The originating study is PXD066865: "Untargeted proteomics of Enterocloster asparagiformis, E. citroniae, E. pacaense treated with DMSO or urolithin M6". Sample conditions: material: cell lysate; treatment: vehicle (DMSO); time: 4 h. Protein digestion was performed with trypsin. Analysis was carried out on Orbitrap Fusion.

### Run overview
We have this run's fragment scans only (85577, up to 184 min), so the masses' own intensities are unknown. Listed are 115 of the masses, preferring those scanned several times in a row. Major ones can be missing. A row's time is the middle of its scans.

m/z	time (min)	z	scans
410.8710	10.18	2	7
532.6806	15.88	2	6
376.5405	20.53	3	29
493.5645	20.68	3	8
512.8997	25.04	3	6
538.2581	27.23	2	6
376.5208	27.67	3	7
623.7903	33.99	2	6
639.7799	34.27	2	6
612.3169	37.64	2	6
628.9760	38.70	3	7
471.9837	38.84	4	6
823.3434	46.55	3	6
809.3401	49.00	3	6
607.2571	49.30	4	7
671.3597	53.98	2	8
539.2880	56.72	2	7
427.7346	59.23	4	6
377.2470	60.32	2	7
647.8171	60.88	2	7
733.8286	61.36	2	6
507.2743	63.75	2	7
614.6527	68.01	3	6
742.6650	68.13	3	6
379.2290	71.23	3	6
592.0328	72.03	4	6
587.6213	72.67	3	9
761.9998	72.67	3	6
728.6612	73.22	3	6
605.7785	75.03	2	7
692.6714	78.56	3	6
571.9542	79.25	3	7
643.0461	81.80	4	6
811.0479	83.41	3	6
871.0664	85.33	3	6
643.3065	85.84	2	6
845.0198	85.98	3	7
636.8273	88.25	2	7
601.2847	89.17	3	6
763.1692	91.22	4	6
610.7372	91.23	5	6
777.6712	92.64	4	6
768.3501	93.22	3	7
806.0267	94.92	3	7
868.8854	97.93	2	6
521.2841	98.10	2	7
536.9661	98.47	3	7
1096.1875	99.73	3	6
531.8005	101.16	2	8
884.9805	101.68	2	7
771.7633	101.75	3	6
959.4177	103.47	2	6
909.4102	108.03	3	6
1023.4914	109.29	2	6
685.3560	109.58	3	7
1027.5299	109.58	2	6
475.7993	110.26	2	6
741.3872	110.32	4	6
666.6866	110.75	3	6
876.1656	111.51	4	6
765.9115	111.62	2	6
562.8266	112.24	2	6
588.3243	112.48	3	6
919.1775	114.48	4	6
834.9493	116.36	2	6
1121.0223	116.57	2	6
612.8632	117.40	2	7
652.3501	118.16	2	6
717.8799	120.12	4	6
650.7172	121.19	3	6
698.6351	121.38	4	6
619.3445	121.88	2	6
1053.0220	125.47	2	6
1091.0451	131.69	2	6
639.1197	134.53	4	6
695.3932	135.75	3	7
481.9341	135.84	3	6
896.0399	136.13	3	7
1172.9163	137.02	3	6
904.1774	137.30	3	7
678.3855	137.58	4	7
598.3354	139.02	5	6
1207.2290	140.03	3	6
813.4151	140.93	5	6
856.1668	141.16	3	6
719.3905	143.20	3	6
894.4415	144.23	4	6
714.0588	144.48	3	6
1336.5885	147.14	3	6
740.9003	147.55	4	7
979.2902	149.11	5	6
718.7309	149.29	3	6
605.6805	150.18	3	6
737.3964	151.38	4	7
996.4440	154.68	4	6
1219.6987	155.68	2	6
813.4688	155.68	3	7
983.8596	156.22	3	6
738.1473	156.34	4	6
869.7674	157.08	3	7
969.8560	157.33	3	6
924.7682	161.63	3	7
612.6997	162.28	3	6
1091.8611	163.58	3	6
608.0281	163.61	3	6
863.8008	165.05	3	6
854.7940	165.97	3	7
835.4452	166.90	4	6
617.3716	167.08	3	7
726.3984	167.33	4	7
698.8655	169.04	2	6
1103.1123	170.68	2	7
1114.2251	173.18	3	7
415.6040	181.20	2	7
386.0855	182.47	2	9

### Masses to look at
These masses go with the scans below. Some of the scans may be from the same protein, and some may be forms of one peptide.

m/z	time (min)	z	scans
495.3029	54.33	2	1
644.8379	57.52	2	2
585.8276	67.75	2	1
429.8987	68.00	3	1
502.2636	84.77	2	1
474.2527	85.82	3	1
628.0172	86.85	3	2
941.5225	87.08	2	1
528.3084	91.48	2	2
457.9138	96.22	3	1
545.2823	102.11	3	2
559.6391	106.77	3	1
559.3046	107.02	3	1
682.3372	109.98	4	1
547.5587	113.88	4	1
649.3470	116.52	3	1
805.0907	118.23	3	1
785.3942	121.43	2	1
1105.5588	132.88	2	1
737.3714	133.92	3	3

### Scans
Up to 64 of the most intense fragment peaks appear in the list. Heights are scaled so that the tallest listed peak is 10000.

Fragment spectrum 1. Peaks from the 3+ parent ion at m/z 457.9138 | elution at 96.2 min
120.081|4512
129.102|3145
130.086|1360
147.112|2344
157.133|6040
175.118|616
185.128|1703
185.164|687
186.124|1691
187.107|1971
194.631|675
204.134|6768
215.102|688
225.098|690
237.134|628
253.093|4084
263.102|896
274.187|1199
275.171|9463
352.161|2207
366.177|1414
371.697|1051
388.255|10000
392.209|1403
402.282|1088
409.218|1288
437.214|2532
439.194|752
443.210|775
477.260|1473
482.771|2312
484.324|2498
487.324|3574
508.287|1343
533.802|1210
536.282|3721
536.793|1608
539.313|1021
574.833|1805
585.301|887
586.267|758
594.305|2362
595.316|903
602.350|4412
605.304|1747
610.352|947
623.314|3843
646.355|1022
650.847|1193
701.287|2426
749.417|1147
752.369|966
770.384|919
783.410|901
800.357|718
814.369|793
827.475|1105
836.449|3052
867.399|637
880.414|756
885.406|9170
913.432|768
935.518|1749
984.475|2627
Candidate: ALDHVSFDVLAGK
Match probability: 99%
Lower-ranked matches: nothing close
Annotated peaks: 120.081 = imm(F), 129.102 = y1-H2O, 130.086 = y1-NH3, 147.112 = y1, 157.133 = a2, 185.128 = b2, 186.124 = y2-H2O, 187.107 = y2-NH3, 194.631 = y4++, 204.134 = y2, 215.102 = DV internal, 225.098 = DH-CO internal, 237.134 = HV internal, 253.093 = DH internal, 263.102 = FD internal, 275.171 = y3, 352.161 = DHV internal, 366.177 = LDH internal, 388.255 = y4, 437.214 = b4, 439.194 = DHVS internal, 443.210 = b8++, 487.324 = y5, 508.287 = a5, 536.282 = b5, 536.793 = y10++, 585.301 = y11-H2O++, 594.305 = y11++, 595.316 = a6, 602.350 = y6, 605.304 = b6-H2O, 623.314 = b6, 650.847 = y12++, 749.417 = y7, 752.369 = b7-H2O, 770.384 = b7, 836.449 = y8, 867.399 = b8-H2O, 885.406 = b8, 935.518 = y9, 984.475 = b9
Likely co-fragmented peptide: GTLHLNDEVEIIGIHEDVRK [z=5] - 402.282 = y3, 409.218 = b4, 646.355 = y5, 783.410 = y6, 880.414 = b8

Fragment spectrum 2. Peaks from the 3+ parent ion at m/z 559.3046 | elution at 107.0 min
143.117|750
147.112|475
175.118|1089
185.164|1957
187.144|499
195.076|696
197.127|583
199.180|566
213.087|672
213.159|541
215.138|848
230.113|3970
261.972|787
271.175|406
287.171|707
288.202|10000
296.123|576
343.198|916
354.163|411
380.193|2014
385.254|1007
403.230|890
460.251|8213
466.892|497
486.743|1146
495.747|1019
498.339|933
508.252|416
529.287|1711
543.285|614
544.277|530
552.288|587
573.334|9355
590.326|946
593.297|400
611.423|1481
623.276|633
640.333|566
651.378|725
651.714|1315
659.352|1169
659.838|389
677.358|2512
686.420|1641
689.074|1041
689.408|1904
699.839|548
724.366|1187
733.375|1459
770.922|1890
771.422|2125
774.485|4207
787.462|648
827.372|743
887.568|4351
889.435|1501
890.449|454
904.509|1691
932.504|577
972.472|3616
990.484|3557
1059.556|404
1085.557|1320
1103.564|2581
Candidate: LEHPISPDTLIGDLR
Match probability: 99%
Lower-ranked matches: nothing close
Annotated peaks: 175.118 = y1, 213.087 = PD internal, 215.138 = a2, 271.175 = y2-NH3, 287.171 = y5++, 288.202 = y2, 380.193 = b3, 403.230 = y3, 460.251 = y4, 486.743 = b9-H2O++, 495.747 = b9++, 543.285 = b10-H2O++, 552.288 = b10++, 573.334 = y5, 590.326 = b5, 659.352 = b6-H2O, 677.358 = b6, 686.420 = y6, 787.462 = y7, 889.435 = b8, 972.472 = b9-H2O, 990.484 = b9, 1085.557 = b10-H2O, 1103.564 = b10

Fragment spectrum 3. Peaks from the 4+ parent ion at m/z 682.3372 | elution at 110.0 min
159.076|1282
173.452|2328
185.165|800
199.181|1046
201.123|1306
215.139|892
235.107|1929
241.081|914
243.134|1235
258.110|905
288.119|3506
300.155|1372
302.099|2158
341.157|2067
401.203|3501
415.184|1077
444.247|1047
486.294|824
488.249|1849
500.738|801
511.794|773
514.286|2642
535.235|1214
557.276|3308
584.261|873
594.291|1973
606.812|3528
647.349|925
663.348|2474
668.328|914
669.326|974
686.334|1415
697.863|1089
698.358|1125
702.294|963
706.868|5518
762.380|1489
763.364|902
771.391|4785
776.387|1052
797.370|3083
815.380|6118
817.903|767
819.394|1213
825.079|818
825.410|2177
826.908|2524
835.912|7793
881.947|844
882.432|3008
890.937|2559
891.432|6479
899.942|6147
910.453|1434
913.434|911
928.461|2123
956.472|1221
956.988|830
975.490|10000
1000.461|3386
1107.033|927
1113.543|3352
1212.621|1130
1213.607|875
Candidate: TGELIGDEIQEESLVLSSYKGHHGQ
Match probability: 99%
Lower-ranked matches: nothing close
Annotated peaks: 159.076 = b2, 201.123 = SL internal, 215.139 = EL-CO internal, 243.134 = EL internal, 258.110 = QE internal, 288.119 = b3, 300.155 = GEL internal, 302.099 = GDE internal, 341.157 = y3, 401.203 = b4, 415.184 = IGDE internal, 486.294 = a5, 500.738 = y9++, 514.286 = b5, 535.235 = y5, 557.276 = y10++, 606.812 = y11++, 663.348 = y12++, 668.328 = b7-H2O, 686.334 = b7, 697.863 = y13-H2O++, 698.358 = y13-NH3++, 706.868 = y13++, 762.380 = y14-H2O++, 771.391 = y14++, 797.370 = b8-H2O, 815.380 = b8, 826.908 = y15-H2O++, 835.912 = y15++, 890.937 = y16-H2O++, 891.432 = y16-NH3++, 899.942 = y16++, 910.453 = b9-H2O, 913.434 = y8, 928.461 = b9, 956.472 = y17++, 1000.461 = y9, 1107.033 = y20++, 1113.543 = y10, 1212.621 = y11

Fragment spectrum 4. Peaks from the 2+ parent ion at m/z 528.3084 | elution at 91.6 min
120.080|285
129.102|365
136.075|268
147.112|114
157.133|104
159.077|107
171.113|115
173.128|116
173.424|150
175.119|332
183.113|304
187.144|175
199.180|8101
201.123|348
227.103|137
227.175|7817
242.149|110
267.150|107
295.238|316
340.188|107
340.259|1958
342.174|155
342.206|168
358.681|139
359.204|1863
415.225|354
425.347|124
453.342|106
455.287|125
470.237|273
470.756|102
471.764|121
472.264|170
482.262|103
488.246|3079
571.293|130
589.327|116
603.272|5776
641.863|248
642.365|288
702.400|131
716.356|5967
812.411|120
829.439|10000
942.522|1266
Candidate: ILLLDEPSR
Match probability: 99%
Lower-ranked matches: nothing close
Annotated peaks: 175.119 = y1, 199.180 = a2, 227.103 = EP internal, 227.175 = b2, 340.259 = b3, 342.174 = y3-NH3, 358.681 = y6++, 359.204 = y3, 415.225 = y7++, 425.347 = a4, 453.342 = b4, 455.287 = LLLD internal, 470.237 = y4-H2O, 471.764 = y8++, 488.246 = y4, 603.272 = y5, 716.356 = y6, 812.411 = y7-NH3, 829.439 = y7, 942.522 = y8

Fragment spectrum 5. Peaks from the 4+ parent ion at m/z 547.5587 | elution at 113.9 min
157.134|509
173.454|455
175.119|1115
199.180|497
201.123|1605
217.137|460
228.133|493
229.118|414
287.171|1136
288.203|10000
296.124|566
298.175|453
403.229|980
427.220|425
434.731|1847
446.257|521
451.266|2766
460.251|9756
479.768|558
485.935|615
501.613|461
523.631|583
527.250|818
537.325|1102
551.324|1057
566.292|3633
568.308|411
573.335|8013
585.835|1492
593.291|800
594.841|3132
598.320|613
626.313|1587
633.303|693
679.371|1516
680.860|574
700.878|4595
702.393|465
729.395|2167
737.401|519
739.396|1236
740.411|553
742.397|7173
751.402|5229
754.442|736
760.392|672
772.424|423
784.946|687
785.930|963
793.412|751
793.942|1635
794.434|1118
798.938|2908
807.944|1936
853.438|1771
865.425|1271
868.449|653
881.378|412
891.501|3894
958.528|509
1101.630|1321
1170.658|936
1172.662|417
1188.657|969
Against scan 2, this peptide measures about 511.31 Da heavier. The peaks in common include that scan's y1, y2, y3, y4, y5 and y5++. Shifted by that mass, divided by the ion's charge: scan 2's b3 to 891.501 (b7 here), b5 to 1101.630 (b9 here), b9++ to 751.402 (b13++ here), b10++ to 807.944 (b14++ here).
Candidate: ILERLEHPISPDTLIGDLR
Match probability: 99%
Lower-ranked matches: nothing close
Annotated peaks: 175.119 = y1, 199.180 = a2, 201.123 = IS internal, 229.118 = DL internal, 287.171 = y5++, 288.203 = y2, 298.175 = PIS internal, 403.229 = y3, 427.220 = PDTL internal, 446.257 = b7++, 460.251 = y4, 551.324 = b9++, 573.335 = y5, 585.835 = b10-H2O++, 594.841 = b10++, 700.878 = b12++, 742.397 = b13-H2O++, 751.402 = b13++, 754.442 = b6, 798.938 = b14-H2O++, 807.944 = b14++, 891.501 = b7, 1101.630 = b9, 1170.658 = b10-H2O

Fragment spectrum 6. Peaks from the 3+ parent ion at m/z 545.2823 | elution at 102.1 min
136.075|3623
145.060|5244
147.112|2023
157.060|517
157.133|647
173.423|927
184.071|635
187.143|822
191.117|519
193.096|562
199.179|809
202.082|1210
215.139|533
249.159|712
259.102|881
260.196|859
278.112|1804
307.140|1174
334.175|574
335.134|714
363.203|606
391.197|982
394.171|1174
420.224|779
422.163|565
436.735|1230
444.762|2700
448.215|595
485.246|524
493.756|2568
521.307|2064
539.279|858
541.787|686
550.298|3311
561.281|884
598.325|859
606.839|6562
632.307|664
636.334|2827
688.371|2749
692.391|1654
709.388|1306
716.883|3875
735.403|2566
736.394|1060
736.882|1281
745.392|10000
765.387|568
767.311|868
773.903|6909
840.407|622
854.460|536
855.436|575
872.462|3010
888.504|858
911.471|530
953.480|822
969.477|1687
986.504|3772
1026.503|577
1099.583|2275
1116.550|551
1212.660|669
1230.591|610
Candidate: SGGGYLLNHVDFNLK
Match probability: 99%
Lower-ranked matches: nothing close
Annotated peaks: 136.075 = imm(Y), 145.060 = b2, 147.112 = y1, 184.071 = b3-H2O, 202.082 = b3, 259.102 = b4, 260.196 = y2, 278.112 = GGY internal, 334.175 = GYL internal, 335.134 = GGGY internal, 391.197 = GGYL internal, 394.171 = a5, 422.163 = b5, 436.735 = y7++, 485.246 = y8-NH3++, 493.756 = y8++, 521.307 = y4, 539.279 = precursor-H2O+++, 541.787 = y9-NH3++, 550.298 = y9++, 598.325 = y10-NH3++, 606.839 = y10++, 636.334 = y5, 688.371 = y11++, 716.883 = y12++, 735.403 = y6, 736.394 = y13-H2O++, 736.882 = y13-NH3++, 745.392 = y13++, 765.387 = y14-NH3++, 773.903 = y14++, 855.436 = y7-NH3, 872.462 = y7, 969.477 = y8-NH3, 986.504 = y8, 1099.583 = y9

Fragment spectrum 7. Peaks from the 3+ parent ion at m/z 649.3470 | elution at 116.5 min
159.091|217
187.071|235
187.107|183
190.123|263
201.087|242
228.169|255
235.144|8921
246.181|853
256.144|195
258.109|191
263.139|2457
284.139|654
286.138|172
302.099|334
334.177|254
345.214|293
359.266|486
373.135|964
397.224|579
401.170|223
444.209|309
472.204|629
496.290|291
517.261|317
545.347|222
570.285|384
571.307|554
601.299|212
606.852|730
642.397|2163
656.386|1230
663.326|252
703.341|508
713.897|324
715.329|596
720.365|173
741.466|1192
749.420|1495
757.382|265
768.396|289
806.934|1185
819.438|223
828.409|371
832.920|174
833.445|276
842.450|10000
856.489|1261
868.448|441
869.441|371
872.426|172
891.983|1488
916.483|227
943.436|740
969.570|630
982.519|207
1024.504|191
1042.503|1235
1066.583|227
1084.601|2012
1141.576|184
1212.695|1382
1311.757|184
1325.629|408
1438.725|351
Candidate: YVADADVKDIDVPWIVK
Match probability: 99%
Lower-ranked matches: nothing close
Annotated peaks: 159.091 = imm(W), 187.071 = AD internal, 228.169 = y2-H2O, 235.144 = a2, 246.181 = y2, 256.144 = PW-CO internal, 258.109 = ADA internal, 263.139 = b2, 284.139 = PW internal, 286.138 = VAD internal, 302.099 = DAD internal, 334.177 = b3, 359.266 = y3, 373.135 = ADAD internal, 397.224 = PWI internal, 401.170 = DADV internal, 496.290 = VPWI internal, 545.347 = y4, 606.852 = y10++, 642.397 = y5, 656.386 = y11++, 713.897 = y12++, 741.466 = y6, 749.420 = y13++, 806.934 = y14++, 833.445 = y15-H2O++, 842.450 = y15++, 856.489 = y7, 891.983 = y16++, 969.570 = y8, 1066.583 = y9-H2O, 1084.601 = y9, 1212.695 = y10, 1311.757 = y11

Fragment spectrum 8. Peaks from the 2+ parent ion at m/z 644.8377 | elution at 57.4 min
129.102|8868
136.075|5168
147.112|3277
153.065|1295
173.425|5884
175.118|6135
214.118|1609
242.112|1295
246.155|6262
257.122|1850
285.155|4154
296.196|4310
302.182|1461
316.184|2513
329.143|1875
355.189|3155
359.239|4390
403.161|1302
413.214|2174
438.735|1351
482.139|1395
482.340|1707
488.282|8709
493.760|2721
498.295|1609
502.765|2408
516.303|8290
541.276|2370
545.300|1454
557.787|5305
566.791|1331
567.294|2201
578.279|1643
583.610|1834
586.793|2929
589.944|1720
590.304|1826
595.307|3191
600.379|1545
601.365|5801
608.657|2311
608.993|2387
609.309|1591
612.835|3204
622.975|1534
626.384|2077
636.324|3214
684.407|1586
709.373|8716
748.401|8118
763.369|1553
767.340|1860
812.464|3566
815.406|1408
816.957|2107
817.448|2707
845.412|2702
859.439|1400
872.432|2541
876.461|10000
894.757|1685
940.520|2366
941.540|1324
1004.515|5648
Candidate: VGQQQM(ox)IEIAR
Match probability: 99%
Lower-ranked matches: nothing close
Annotated peaks: 129.102 = a2, 175.118 = y1, 246.155 = y2, 257.122 = QQ internal, 285.155 = b3, 359.239 = y3, 413.214 = b4, 438.735 = y7++, 488.282 = y4, 493.760 = y8-H2O++, 502.765 = y8++, 541.276 = b5, 557.787 = y9-H2O++, 566.791 = y9++, 586.793 = y10-NH3++, 595.307 = y10++, 601.365 = y5, 612.835 = precursor-CH4SO++, 636.324 = precursor-NH3++, 684.407 = y6-CH4SO, 748.401 = y6, 812.464 = y7-CH4SO, 859.439 = y7-NH3, 876.461 = y7, 940.520 = y8-CH4SO, 1004.515 = y8

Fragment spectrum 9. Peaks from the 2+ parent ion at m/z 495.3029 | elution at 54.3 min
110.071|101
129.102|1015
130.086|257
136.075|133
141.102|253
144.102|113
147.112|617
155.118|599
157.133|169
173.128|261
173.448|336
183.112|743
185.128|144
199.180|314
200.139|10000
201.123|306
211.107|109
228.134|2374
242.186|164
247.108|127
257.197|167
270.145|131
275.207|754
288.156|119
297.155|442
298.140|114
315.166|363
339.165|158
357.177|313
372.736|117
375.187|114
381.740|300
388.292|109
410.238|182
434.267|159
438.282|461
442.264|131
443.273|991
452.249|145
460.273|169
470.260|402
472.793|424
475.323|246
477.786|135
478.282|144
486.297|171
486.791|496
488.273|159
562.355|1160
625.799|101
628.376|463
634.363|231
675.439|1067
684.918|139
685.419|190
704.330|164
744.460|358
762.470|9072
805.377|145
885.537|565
Candidate: NISLSSIKK
Match probability: 98%
Lower-ranked matches: nothing close
Annotated peaks: 129.102 = y1-H2O, 130.086 = y1-NH3, 147.112 = y1, 173.128 = IS-CO internal, 183.112 = IS-H2O internal, 200.139 = a2, 201.123 = IS internal, 211.107 = b2-NH3, 228.134 = b2, 242.186 = IK internal, 257.197 = y2-H2O, 270.145 = SLS-H2O internal, 275.207 = y2, 288.156 = SLS internal, 297.155 = b3-H2O, 298.140 = b3-NH3, 315.166 = b3, 372.736 = y7-H2O++, 375.187 = SLSS internal, 381.740 = y7++, 388.292 = y3, 410.238 = b4-H2O, 438.282 = y8++, 475.323 = y4, 486.297 = precursor-H2O++, 486.791 = precursor-NH3++, 562.355 = y5, 675.439 = y6, 744.460 = y7-H2O, 762.470 = y7

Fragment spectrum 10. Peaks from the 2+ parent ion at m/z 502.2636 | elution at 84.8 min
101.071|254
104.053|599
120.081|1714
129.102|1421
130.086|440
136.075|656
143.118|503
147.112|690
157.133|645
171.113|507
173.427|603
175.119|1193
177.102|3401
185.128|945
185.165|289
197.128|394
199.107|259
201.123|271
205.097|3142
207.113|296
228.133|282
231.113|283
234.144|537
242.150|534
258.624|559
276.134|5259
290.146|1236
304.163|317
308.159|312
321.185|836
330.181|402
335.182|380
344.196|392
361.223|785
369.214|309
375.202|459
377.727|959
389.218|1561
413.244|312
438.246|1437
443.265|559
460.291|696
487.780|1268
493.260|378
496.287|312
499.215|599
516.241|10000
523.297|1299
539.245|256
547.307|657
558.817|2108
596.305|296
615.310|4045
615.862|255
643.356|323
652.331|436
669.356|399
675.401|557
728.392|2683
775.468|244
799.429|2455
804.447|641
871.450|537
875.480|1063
Candidate: GFALVPEDR
Match probability: 99%
Lower-ranked matches: nothing close
Annotated peaks: 120.081 = imm(F), 157.133 = AL-CO internal, 175.119 = y1, 177.102 = a2, 185.128 = AL internal, 197.128 = VP internal, 205.097 = b2, 258.624 = y4++, 276.134 = b3, 290.146 = y2, 308.159 = y5++, 361.223 = a4, 389.218 = b4, 493.260 = precursor-H2O++, 499.215 = y4-NH3, 516.241 = y4, 615.310 = y5, 728.392 = y6, 799.429 = y7

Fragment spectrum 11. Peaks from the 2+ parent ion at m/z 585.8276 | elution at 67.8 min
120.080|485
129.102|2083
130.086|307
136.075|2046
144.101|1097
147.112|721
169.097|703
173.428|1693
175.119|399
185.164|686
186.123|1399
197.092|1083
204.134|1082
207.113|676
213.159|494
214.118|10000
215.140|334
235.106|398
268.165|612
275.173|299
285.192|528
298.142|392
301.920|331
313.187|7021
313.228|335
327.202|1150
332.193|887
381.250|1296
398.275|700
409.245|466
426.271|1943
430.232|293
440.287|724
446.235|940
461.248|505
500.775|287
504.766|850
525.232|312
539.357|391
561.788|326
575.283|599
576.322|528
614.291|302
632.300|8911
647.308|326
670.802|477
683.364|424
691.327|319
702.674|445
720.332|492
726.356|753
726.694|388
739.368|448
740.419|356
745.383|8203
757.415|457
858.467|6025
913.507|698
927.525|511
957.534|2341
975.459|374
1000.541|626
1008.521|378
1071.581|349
Candidate: VNVLIGENGAGK
Match probability: 99%
Lower-ranked matches: nothing close
Annotated peaks: 129.102 = y1-H2O, 130.086 = y1-NH3, 147.112 = y1, 185.164 = VL-CO internal, 186.123 = a2, 197.092 = b2-NH3, 204.134 = y2, 213.159 = VL internal, 214.118 = b2, 275.173 = y3, 285.192 = a3, 313.187 = b3, 327.202 = NVL internal, 332.193 = y4, 398.275 = a4, 409.245 = b4-NH3, 426.271 = b4, 440.287 = NVLI internal, 446.235 = y5, 539.357 = b5, 575.283 = y6, 614.291 = y7-H2O, 632.300 = y7, 745.383 = y8, 858.467 = y9, 957.534 = y10, 1071.581 = y11

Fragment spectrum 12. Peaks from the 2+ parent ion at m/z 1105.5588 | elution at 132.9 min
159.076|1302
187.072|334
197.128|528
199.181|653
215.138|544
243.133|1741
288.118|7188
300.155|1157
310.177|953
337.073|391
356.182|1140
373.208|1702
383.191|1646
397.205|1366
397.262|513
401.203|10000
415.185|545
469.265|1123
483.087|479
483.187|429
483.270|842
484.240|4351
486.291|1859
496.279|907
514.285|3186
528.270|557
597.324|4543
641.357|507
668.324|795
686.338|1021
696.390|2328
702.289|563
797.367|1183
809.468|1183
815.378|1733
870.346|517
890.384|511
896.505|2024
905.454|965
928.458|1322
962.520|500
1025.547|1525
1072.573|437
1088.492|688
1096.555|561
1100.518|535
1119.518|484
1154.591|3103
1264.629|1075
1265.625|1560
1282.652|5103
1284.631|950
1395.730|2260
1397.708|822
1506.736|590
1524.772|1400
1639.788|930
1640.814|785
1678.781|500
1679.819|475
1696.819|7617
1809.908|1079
Relative to scan 3, the neutral mass is about 516.22 Da lighter. Shared peaks include that scan's b2, b3, b4, b5, b7, b8 and b9. Shifted by that mass: that scan's y9 to 484.240 (y4 here), y10 to 597.324 (y5 here), y11 to 696.390 (y6 here).
Candidate: TGELIGDEIQEESLVLSSYK
Match probability: 99%
Lower-ranked matches: nothing close
Annotated peaks: 159.076 = b2, 187.072 = GE internal, 215.138 = EL-CO internal, 243.133 = EL internal, 288.118 = b3, 300.155 = GEL internal, 310.177 = y2, 373.208 = a4, 383.191 = b4-H2O, 397.205 = y3, 401.203 = b4, 484.240 = y4, 486.291 = a5, 496.279 = b5-H2O, 514.285 = b5, 597.324 = y5, 668.324 = b7-H2O, 686.338 = b7, 696.390 = y6, 797.367 = b8-H2O, 809.468 = y7, 815.378 = b8, 896.505 = y8, 905.454 = y16++, 928.458 = b9, 1025.547 = y9, 1096.555 = precursor-H2O++, 1154.591 = y10, 1264.629 = y11-H2O, 1265.625 = y11-NH3, 1282.652 = y11, 1395.730 = y12, 1524.772 = y13, 1639.788 = y14, 1696.819 = y15, 1809.908 = y16

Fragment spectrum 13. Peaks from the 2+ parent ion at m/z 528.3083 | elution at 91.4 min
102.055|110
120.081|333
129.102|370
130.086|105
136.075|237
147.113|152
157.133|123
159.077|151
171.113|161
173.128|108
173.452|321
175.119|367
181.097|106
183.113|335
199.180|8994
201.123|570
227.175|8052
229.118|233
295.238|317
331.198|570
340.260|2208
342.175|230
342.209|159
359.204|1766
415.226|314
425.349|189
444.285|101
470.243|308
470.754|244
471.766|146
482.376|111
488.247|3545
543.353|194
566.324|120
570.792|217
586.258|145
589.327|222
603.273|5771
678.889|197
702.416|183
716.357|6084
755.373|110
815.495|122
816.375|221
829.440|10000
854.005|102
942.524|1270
The same precursor as scan 4 and at about the same time. Shared peaks include scan 4's y3, y4, y5, y6, y7, y7++, y8 and y8++.
Candidate: ILLLDEPSR
Match probability: 99%
Lower-ranked matches: nothing close
Annotated peaks: 102.055 = imm(E), 175.119 = y1, 199.180 = a2, 201.123 = LD-CO internal, 227.175 = b2, 229.118 = LD internal, 340.260 = b3, 342.175 = y3-NH3, 359.204 = y3, 415.226 = y7++, 471.766 = y8++, 488.247 = y4, 603.273 = y5, 716.357 = y6, 829.440 = y7, 942.524 = y8

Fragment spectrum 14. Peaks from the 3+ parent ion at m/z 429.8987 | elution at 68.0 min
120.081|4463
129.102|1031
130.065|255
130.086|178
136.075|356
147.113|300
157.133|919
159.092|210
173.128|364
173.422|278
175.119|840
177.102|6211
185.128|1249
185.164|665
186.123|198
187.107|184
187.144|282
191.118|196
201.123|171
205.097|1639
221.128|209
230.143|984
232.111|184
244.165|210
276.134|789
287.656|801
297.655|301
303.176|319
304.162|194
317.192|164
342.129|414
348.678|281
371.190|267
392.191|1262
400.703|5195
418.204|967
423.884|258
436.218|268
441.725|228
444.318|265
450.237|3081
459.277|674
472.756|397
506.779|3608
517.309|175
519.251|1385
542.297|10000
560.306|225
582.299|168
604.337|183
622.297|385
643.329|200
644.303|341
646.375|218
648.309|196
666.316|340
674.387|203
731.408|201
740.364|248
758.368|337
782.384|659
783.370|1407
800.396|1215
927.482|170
Compared with scan 10, this peptide measures about 284.16 Da heavier. The peaks in common include scan 10's b2, b3 and y1. Shifted by that mass, divided by the ion's charge: scan 10's y4 to 800.396 (y6 here), y4++ to 400.703 (y6++ here), y5++ to 450.237 (y7++ here).
Candidate: GFALVPEDRQR
Match probability: 99%
Lower-ranked matches: nothing close
Annotated peaks: 120.081 = imm(F), 157.133 = AL-CO internal, 175.119 = y1, 177.102 = a2, 185.128 = AL internal, 205.097 = b2, 230.143 = y3++, 276.134 = b3, 287.656 = y4++, 303.176 = y2, 342.129 = PED internal, 392.191 = y6-NH3++, 400.703 = y6++, 441.725 = y7-NH3++, 450.237 = y7++, 459.277 = y3, 506.779 = y8++, 542.297 = y9++, 782.384 = y6-H2O, 783.370 = y6-NH3, 800.396 = y6
Likely co-fragmented peptide: SGKYWFTNER [z=3] - 304.162 = y2, 418.204 = y3, 436.218 = b4, 519.251 = y4, 622.297 = b5, 666.316 = y5

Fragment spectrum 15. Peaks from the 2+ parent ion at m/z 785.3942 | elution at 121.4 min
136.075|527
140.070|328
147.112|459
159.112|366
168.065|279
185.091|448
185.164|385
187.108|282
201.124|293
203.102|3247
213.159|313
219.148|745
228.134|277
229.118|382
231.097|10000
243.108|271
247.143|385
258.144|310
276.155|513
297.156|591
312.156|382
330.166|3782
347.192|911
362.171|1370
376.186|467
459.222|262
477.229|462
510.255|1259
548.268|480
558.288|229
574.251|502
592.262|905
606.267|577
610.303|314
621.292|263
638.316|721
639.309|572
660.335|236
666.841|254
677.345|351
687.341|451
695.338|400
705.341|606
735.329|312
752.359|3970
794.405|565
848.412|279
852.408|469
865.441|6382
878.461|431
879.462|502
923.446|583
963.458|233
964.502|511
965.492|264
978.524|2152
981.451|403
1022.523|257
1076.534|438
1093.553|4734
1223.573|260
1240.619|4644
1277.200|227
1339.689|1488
Candidate: TEVFDIINQYAEK
Match probability: 99%
Lower-ranked matches: nothing close
Annotated peaks: 136.075 = imm(Y), 147.112 = y1, 201.124 = EV-CO internal, 203.102 = a2, 219.148 = VF-CO internal, 228.134 = IN internal, 229.118 = EV internal, 231.097 = b2, 243.108 = NQ internal, 247.143 = VF internal, 258.144 = y2-H2O, 276.155 = y2, 312.156 = b3-H2O, 330.166 = b3, 347.192 = y3, 362.171 = VFD internal, 376.186 = EVF internal, 459.222 = b4-H2O, 477.229 = b4, 510.255 = y4, 574.251 = b5-H2O, 592.262 = b5, 621.292 = y5-NH3, 638.316 = y5, 677.345 = a6, 687.341 = b6-H2O, 705.341 = b6, 735.329 = y6-NH3, 752.359 = y6, 848.412 = y7-NH3, 865.441 = y7, 978.524 = y8, 1076.534 = y9-NH3, 1093.553 = y9, 1240.619 = y10, 1339.689 = y11

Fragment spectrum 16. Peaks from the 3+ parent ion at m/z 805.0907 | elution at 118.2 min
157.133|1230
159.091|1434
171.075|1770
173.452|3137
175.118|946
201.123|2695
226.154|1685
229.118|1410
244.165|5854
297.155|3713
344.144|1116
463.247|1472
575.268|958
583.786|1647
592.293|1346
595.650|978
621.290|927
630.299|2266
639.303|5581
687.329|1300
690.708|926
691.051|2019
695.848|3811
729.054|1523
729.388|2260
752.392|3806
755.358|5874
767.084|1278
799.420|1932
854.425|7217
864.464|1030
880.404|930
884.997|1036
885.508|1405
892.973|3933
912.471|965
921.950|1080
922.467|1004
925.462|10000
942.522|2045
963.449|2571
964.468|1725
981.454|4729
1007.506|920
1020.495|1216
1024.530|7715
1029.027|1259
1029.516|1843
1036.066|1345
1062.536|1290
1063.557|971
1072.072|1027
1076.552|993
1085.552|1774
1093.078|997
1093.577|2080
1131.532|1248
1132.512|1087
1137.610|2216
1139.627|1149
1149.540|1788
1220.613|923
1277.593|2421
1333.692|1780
Candidate: DIDWDKQETVLEVRDLTLPK
Match probability: 85%
Lower-ranked matches: another sequence or form [15%]
Annotated peaks: 159.091 = imm(W), 201.123 = a2, 226.154 = y2-H2O, 229.118 = b2, 244.165 = y2, 344.144 = b3, 690.708 = y17+++, 729.054 = y18+++, 729.388 = y18+++ iso1, 799.420 = precursor-NH3+++, 921.950 = b15++, 942.522 = y16++, 1020.495 = b17-NH3++, 1076.552 = b18-H2O++, 1085.552 = b18++, 1093.078 = y18++, 1093.577 = y18++ iso1

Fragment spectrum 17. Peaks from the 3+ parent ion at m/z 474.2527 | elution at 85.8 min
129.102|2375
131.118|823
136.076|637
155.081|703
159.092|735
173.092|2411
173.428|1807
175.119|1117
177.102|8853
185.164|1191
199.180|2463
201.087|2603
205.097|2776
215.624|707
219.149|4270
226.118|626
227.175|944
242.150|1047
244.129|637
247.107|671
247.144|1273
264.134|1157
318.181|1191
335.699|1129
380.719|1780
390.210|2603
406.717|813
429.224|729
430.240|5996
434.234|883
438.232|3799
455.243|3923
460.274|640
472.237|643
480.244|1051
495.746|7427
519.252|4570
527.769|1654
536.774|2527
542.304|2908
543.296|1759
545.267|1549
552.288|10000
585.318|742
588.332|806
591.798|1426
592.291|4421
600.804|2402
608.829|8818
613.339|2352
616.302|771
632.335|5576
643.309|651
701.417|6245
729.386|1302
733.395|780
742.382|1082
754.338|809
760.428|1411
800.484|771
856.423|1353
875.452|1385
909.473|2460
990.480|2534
Candidate: GFLLDDKLESQR
Match probability: 99%
Lower-ranked matches: nothing close
Annotated peaks: 175.119 = y1, 177.102 = a2, 199.180 = LL-CO internal, 205.097 = b2, 227.175 = LL internal, 244.129 = DK internal, 318.181 = b3, 380.719 = y6++, 390.210 = y3, 429.224 = y7-H2O++, 438.232 = y7++, 455.243 = y11+++, 472.237 = LDDK internal, 495.746 = y8++, 519.252 = y4, 552.288 = y9++, 608.829 = y10++, 632.335 = y5, 643.309 = b6-H2O, 760.428 = y6, 875.452 = y7, 990.480 = y8

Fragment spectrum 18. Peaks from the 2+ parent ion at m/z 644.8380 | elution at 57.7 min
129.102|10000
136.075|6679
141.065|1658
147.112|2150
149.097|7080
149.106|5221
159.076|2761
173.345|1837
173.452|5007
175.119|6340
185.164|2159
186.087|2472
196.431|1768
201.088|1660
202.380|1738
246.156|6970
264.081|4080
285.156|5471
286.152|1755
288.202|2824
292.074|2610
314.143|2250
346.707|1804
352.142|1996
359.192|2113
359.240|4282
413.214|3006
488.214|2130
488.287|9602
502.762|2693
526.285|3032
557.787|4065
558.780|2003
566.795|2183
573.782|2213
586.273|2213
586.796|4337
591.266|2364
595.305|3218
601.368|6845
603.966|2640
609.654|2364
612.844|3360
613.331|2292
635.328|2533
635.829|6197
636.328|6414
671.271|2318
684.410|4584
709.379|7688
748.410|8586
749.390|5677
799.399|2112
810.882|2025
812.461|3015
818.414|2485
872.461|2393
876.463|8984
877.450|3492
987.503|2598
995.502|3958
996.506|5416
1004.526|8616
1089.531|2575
The same precursor as scan 8 and at about the same time. Shared peaks include scan 8's y4, y5, y6, y7, y8, y8++, y9++ and y10++.
Candidate: VGQQQM(ox)IEIAR
Match probability: 99%
Lower-ranked matches: nothing close
Annotated peaks: 129.102 = a2, 175.119 = y1, 186.087 = GQ internal, 246.156 = y2, 285.156 = b3, 359.240 = y3, 413.214 = b4, 488.287 = y4, 502.762 = y8++, 557.787 = y9-H2O++, 566.795 = y9++, 586.796 = y10-NH3++, 595.305 = y10++, 601.368 = y5, 612.844 = precursor-CH4SO++, 635.829 = precursor-H2O++, 636.328 = precursor-NH3++, 748.410 = y6, 812.461 = y7-CH4SO, 876.463 = y7, 987.503 = y8-NH3, 1004.526 = y8

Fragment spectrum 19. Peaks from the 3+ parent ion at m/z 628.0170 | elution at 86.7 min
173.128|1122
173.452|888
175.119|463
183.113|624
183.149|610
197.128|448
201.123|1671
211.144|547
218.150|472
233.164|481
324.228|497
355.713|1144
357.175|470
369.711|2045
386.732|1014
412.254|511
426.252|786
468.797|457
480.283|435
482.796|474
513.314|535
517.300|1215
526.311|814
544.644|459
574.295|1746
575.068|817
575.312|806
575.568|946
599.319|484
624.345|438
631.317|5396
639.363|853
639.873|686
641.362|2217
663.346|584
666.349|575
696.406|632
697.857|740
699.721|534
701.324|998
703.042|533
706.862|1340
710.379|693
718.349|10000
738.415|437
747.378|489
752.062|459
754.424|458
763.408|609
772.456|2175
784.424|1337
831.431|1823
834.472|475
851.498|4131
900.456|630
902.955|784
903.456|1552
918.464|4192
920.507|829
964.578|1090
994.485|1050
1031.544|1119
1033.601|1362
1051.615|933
Candidate: VADKNLPILSLSGGNQQK
Match probability: 90%
Lower-ranked matches: nothing close
Annotated peaks: 173.128 = LS-CO internal, 183.113 = LS-H2O internal, 183.149 = LP-CO internal, 201.123 = LS internal, 211.144 = LP internal, 324.228 = LPI internal, 369.711 = b7++, 426.252 = b8++, 482.796 = b9++, 526.311 = b10++, 574.295 = y5, 631.317 = y6, 641.362 = b6, 701.324 = y7-NH3, 718.349 = y7, 738.415 = b7, 831.431 = y8, 834.472 = b8-NH3, 851.498 = b8, 900.456 = y9-H2O, 918.464 = y9, 964.578 = b9, 1031.544 = y10, 1033.601 = b10-H2O, 1051.615 = b10

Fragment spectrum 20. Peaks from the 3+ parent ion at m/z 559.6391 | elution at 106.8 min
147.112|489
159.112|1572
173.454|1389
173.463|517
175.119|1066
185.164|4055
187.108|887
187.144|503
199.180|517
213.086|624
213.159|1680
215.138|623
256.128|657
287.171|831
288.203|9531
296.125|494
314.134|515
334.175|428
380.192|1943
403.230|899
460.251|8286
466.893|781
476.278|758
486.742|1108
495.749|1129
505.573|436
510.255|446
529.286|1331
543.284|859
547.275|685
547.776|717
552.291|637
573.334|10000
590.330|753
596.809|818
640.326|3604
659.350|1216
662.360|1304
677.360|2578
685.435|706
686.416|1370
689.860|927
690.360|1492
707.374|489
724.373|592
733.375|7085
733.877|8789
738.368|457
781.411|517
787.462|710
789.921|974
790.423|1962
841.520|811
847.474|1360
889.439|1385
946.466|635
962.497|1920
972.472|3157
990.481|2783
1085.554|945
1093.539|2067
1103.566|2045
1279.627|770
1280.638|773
Candidate: LEHPISPDTLIGDLR selected as M+1
Match probability: 99%
Lower-ranked matches: nothing close
Annotated peaks: 175.119 = y1, 213.086 = PD internal, 215.138 = a2, 287.171 = y5++, 288.203 = y2, 296.125 = PDT-H2O internal, 314.134 = PDT internal, 380.192 = b3, 403.230 = y3, 460.251 = y4, 486.742 = b9-H2O++, 495.749 = b9++, 510.255 = PISPD internal, 543.284 = b10-H2O++, 552.291 = b10++, 573.334 = y5, 590.330 = b5, 659.350 = b6-H2O, 677.360 = b6, 686.416 = y6, 787.462 = y7, 889.439 = b8, 962.497 = a9, 972.472 = b9-H2O, 990.481 = b9, 1085.554 = b10-H2O, 1103.566 = b10

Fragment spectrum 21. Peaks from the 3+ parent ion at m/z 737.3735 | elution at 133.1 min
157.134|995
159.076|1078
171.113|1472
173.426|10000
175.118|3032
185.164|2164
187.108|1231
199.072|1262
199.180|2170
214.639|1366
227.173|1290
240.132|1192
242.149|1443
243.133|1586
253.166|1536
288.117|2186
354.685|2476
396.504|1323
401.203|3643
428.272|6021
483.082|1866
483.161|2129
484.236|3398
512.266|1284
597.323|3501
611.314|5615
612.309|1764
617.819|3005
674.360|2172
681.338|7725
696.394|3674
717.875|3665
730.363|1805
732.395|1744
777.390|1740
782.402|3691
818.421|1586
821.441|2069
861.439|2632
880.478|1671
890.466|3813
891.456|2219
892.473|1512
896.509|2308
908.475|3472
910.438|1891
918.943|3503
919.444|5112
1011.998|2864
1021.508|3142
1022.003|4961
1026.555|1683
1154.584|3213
Same neutral mass as scan 12, in a different charge state and at about the same time. Recurring here: that scan's b2, b3, b4, y4, y5, y6, y8 and y10.
Candidate: TGELIGDEIQEESLVLSSYK
Match probability: 90%
Lower-ranked matches: nothing close
Annotated peaks: 159.076 = b2, 288.117 = b3, 401.203 = b4, 484.236 = y4, 597.323 = y5, 696.394 = y6, 896.509 = y8, 910.438 = b9-H2O, 1154.584 = y10

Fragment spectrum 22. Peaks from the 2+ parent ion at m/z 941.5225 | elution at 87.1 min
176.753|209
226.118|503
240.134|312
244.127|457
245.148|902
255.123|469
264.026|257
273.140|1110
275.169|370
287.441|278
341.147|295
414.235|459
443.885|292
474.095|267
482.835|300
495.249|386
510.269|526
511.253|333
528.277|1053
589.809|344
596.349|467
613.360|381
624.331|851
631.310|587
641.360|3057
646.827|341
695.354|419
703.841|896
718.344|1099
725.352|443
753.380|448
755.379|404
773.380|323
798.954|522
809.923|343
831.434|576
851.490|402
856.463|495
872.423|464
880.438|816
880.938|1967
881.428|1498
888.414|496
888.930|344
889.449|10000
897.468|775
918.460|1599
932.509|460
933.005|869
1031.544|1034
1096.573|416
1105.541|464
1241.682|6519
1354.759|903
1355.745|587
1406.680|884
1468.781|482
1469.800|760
The same neutral mass as scan 19, at another charge and at about the same time. Shared peaks include scan 19's b6, b8, y6, y7, y8, y9 and y10.
Candidate: VADKNLPILSLSGGNQQK
Match probability: 99%
Lower-ranked matches: nothing close
Annotated peaks: 244.127 = DK internal, 275.169 = y2, 414.235 = b4, 510.269 = b5-H2O, 511.253 = b5-NH3, 528.277 = b5, 613.360 = a6, 624.331 = b6-NH3, 631.310 = y6, 641.360 = b6, 718.344 = y7, 798.954 = y15++, 831.434 = y8, 851.490 = b8, 856.463 = y16++, 918.460 = y9, 932.509 = precursor-H2O++, 933.005 = precursor-NH3++, 1031.544 = y10, 1241.682 = y12, 1354.759 = y13

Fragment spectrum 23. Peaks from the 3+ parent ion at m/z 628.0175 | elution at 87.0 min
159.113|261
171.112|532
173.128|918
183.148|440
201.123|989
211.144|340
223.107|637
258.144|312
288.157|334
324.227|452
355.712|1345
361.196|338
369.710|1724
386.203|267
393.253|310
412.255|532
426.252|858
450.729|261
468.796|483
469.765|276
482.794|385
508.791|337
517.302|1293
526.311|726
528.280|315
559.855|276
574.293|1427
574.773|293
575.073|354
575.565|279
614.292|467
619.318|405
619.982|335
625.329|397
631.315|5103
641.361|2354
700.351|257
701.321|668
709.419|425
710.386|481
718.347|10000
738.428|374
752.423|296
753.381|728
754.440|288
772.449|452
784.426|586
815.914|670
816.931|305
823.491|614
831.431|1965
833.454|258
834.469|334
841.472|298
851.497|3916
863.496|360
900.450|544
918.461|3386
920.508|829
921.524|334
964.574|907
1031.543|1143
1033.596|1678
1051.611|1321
Same neutral mass as scan 22, in a different charge state and at about the same time. The peaks in common include scan 22's b5, b6, b8, y6, y7, y8, y9 and y10.
Candidate: VADKNLPILSLSGGNQQK
Match probability: 99%
Lower-ranked matches: nothing close
Annotated peaks: 171.112 = b2, 173.128 = LS-CO internal, 183.148 = LP-CO internal, 201.123 = LS internal, 211.144 = LP internal, 258.144 = a3, 288.157 = SLS internal, 324.227 = LPI internal, 361.196 = b7-NH3++, 369.710 = b7++, 386.203 = y3-NH3, 426.252 = b8++, 450.729 = y9-H2O++, 482.794 = b9++, 517.302 = b10-H2O++, 526.311 = b10++, 528.280 = b5, 574.293 = y5, 614.292 = y6-NH3, 631.315 = y6, 641.361 = b6, 701.321 = y7-NH3, 718.347 = y7, 831.431 = y8, 834.469 = b8-NH3, 851.497 = b8, 900.450 = y9-H2O, 918.461 = y9, 964.574 = b9, 1031.543 = y10, 1033.596 = b10-H2O, 1051.611 = b10

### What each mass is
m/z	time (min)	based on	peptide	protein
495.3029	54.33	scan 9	NISLSSIKK	Sugar ABC transporter ATP-binding protein (A0ABV1D022)
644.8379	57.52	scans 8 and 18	VGQQQM(ox)IEIAR	Sugar ABC transporter ATP-binding protein (A0ABV1D022)
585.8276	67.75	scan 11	VNVLIGENGAGK	Sugar ABC transporter ATP-binding protein (A0ABV1D022)
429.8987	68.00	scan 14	GFALVPEDRQR	Sugar ABC transporter ATP-binding protein (A0ABV1D022)
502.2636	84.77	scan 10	GFALVPEDR	Sugar ABC transporter ATP-binding protein (A0ABV1D022)
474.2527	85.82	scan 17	GFLLDDKLESQR	Sugar ABC transporter ATP-binding protein (A0ABV1D022)
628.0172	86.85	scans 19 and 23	VADKNLPILSLSGGNQQK	Sugar ABC transporter ATP-binding protein (A0ABV1D022)
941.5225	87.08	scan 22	VADKNLPILSLSGGNQQK	Sugar ABC transporter ATP-binding protein (A0ABV1D022)
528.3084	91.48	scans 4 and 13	ILLLDEPSR	Sugar ABC transporter ATP-binding protein (A0ABV1D022)
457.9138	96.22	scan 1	ALDHVSFDVLAGK	Sugar ABC transporter ATP-binding protein (A0ABV1D022)
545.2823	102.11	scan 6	SGGGYLLNHVDFNLK	Sugar ABC transporter ATP-binding protein (A0ABV1D022)
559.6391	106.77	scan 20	LEHPISPDTLIGDLR selected as M+1	Sugar ABC transporter ATP-binding protein (A0ABV1D022)
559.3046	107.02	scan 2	LEHPISPDTLIGDLR	Sugar ABC transporter ATP-binding protein (A0ABV1D022)
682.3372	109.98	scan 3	TGELIGDEIQEESLVLSSYKGHHGQ	Sugar ABC transporter ATP-binding protein (A0ABV1D022)
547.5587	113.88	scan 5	ILERLEHPISPDTLIGDLR	Sugar ABC transporter ATP-binding protein (A0ABV1D022)
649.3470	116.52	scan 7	YVADADVKDIDVPWIVK	Sugar ABC transporter ATP-binding protein (A0ABV1D022)
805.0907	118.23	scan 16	DIDWDKQETVLEVRDLTLPK	Sugar ABC transporter ATP-binding protein (A0ABV1D022)
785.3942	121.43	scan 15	TEVFDIINQYAEK	Sugar ABC transporter ATP-binding protein (A0ABV1D022)
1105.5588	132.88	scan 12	TGELIGDEIQEESLVLSSYK	Sugar ABC transporter ATP-binding protein (A0ABV1D022)
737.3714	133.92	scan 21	TGELIGDEIQEESLVLSSYK	Sugar ABC transporter ATP-binding protein (A0ABV1D022)

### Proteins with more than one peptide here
- Scans 1, 2, 3, 4, 5, 6, 7, 8, 9, 10, 11, 12, 13, 14, 15, 16, 17, 18, 19, 20, 21, 22 and 23: 17 peptides of Sugar ABC transporter ATP-binding protein (WMQ36_02015, A0ABV1D022, Enterocloster hominis). These scans cover residues 27-51, 132-161, 227-243, 258-292, 344-354, 366-374, 378-389, 401-418, 431-439, 447-459 and 489-513 of its 513 residues.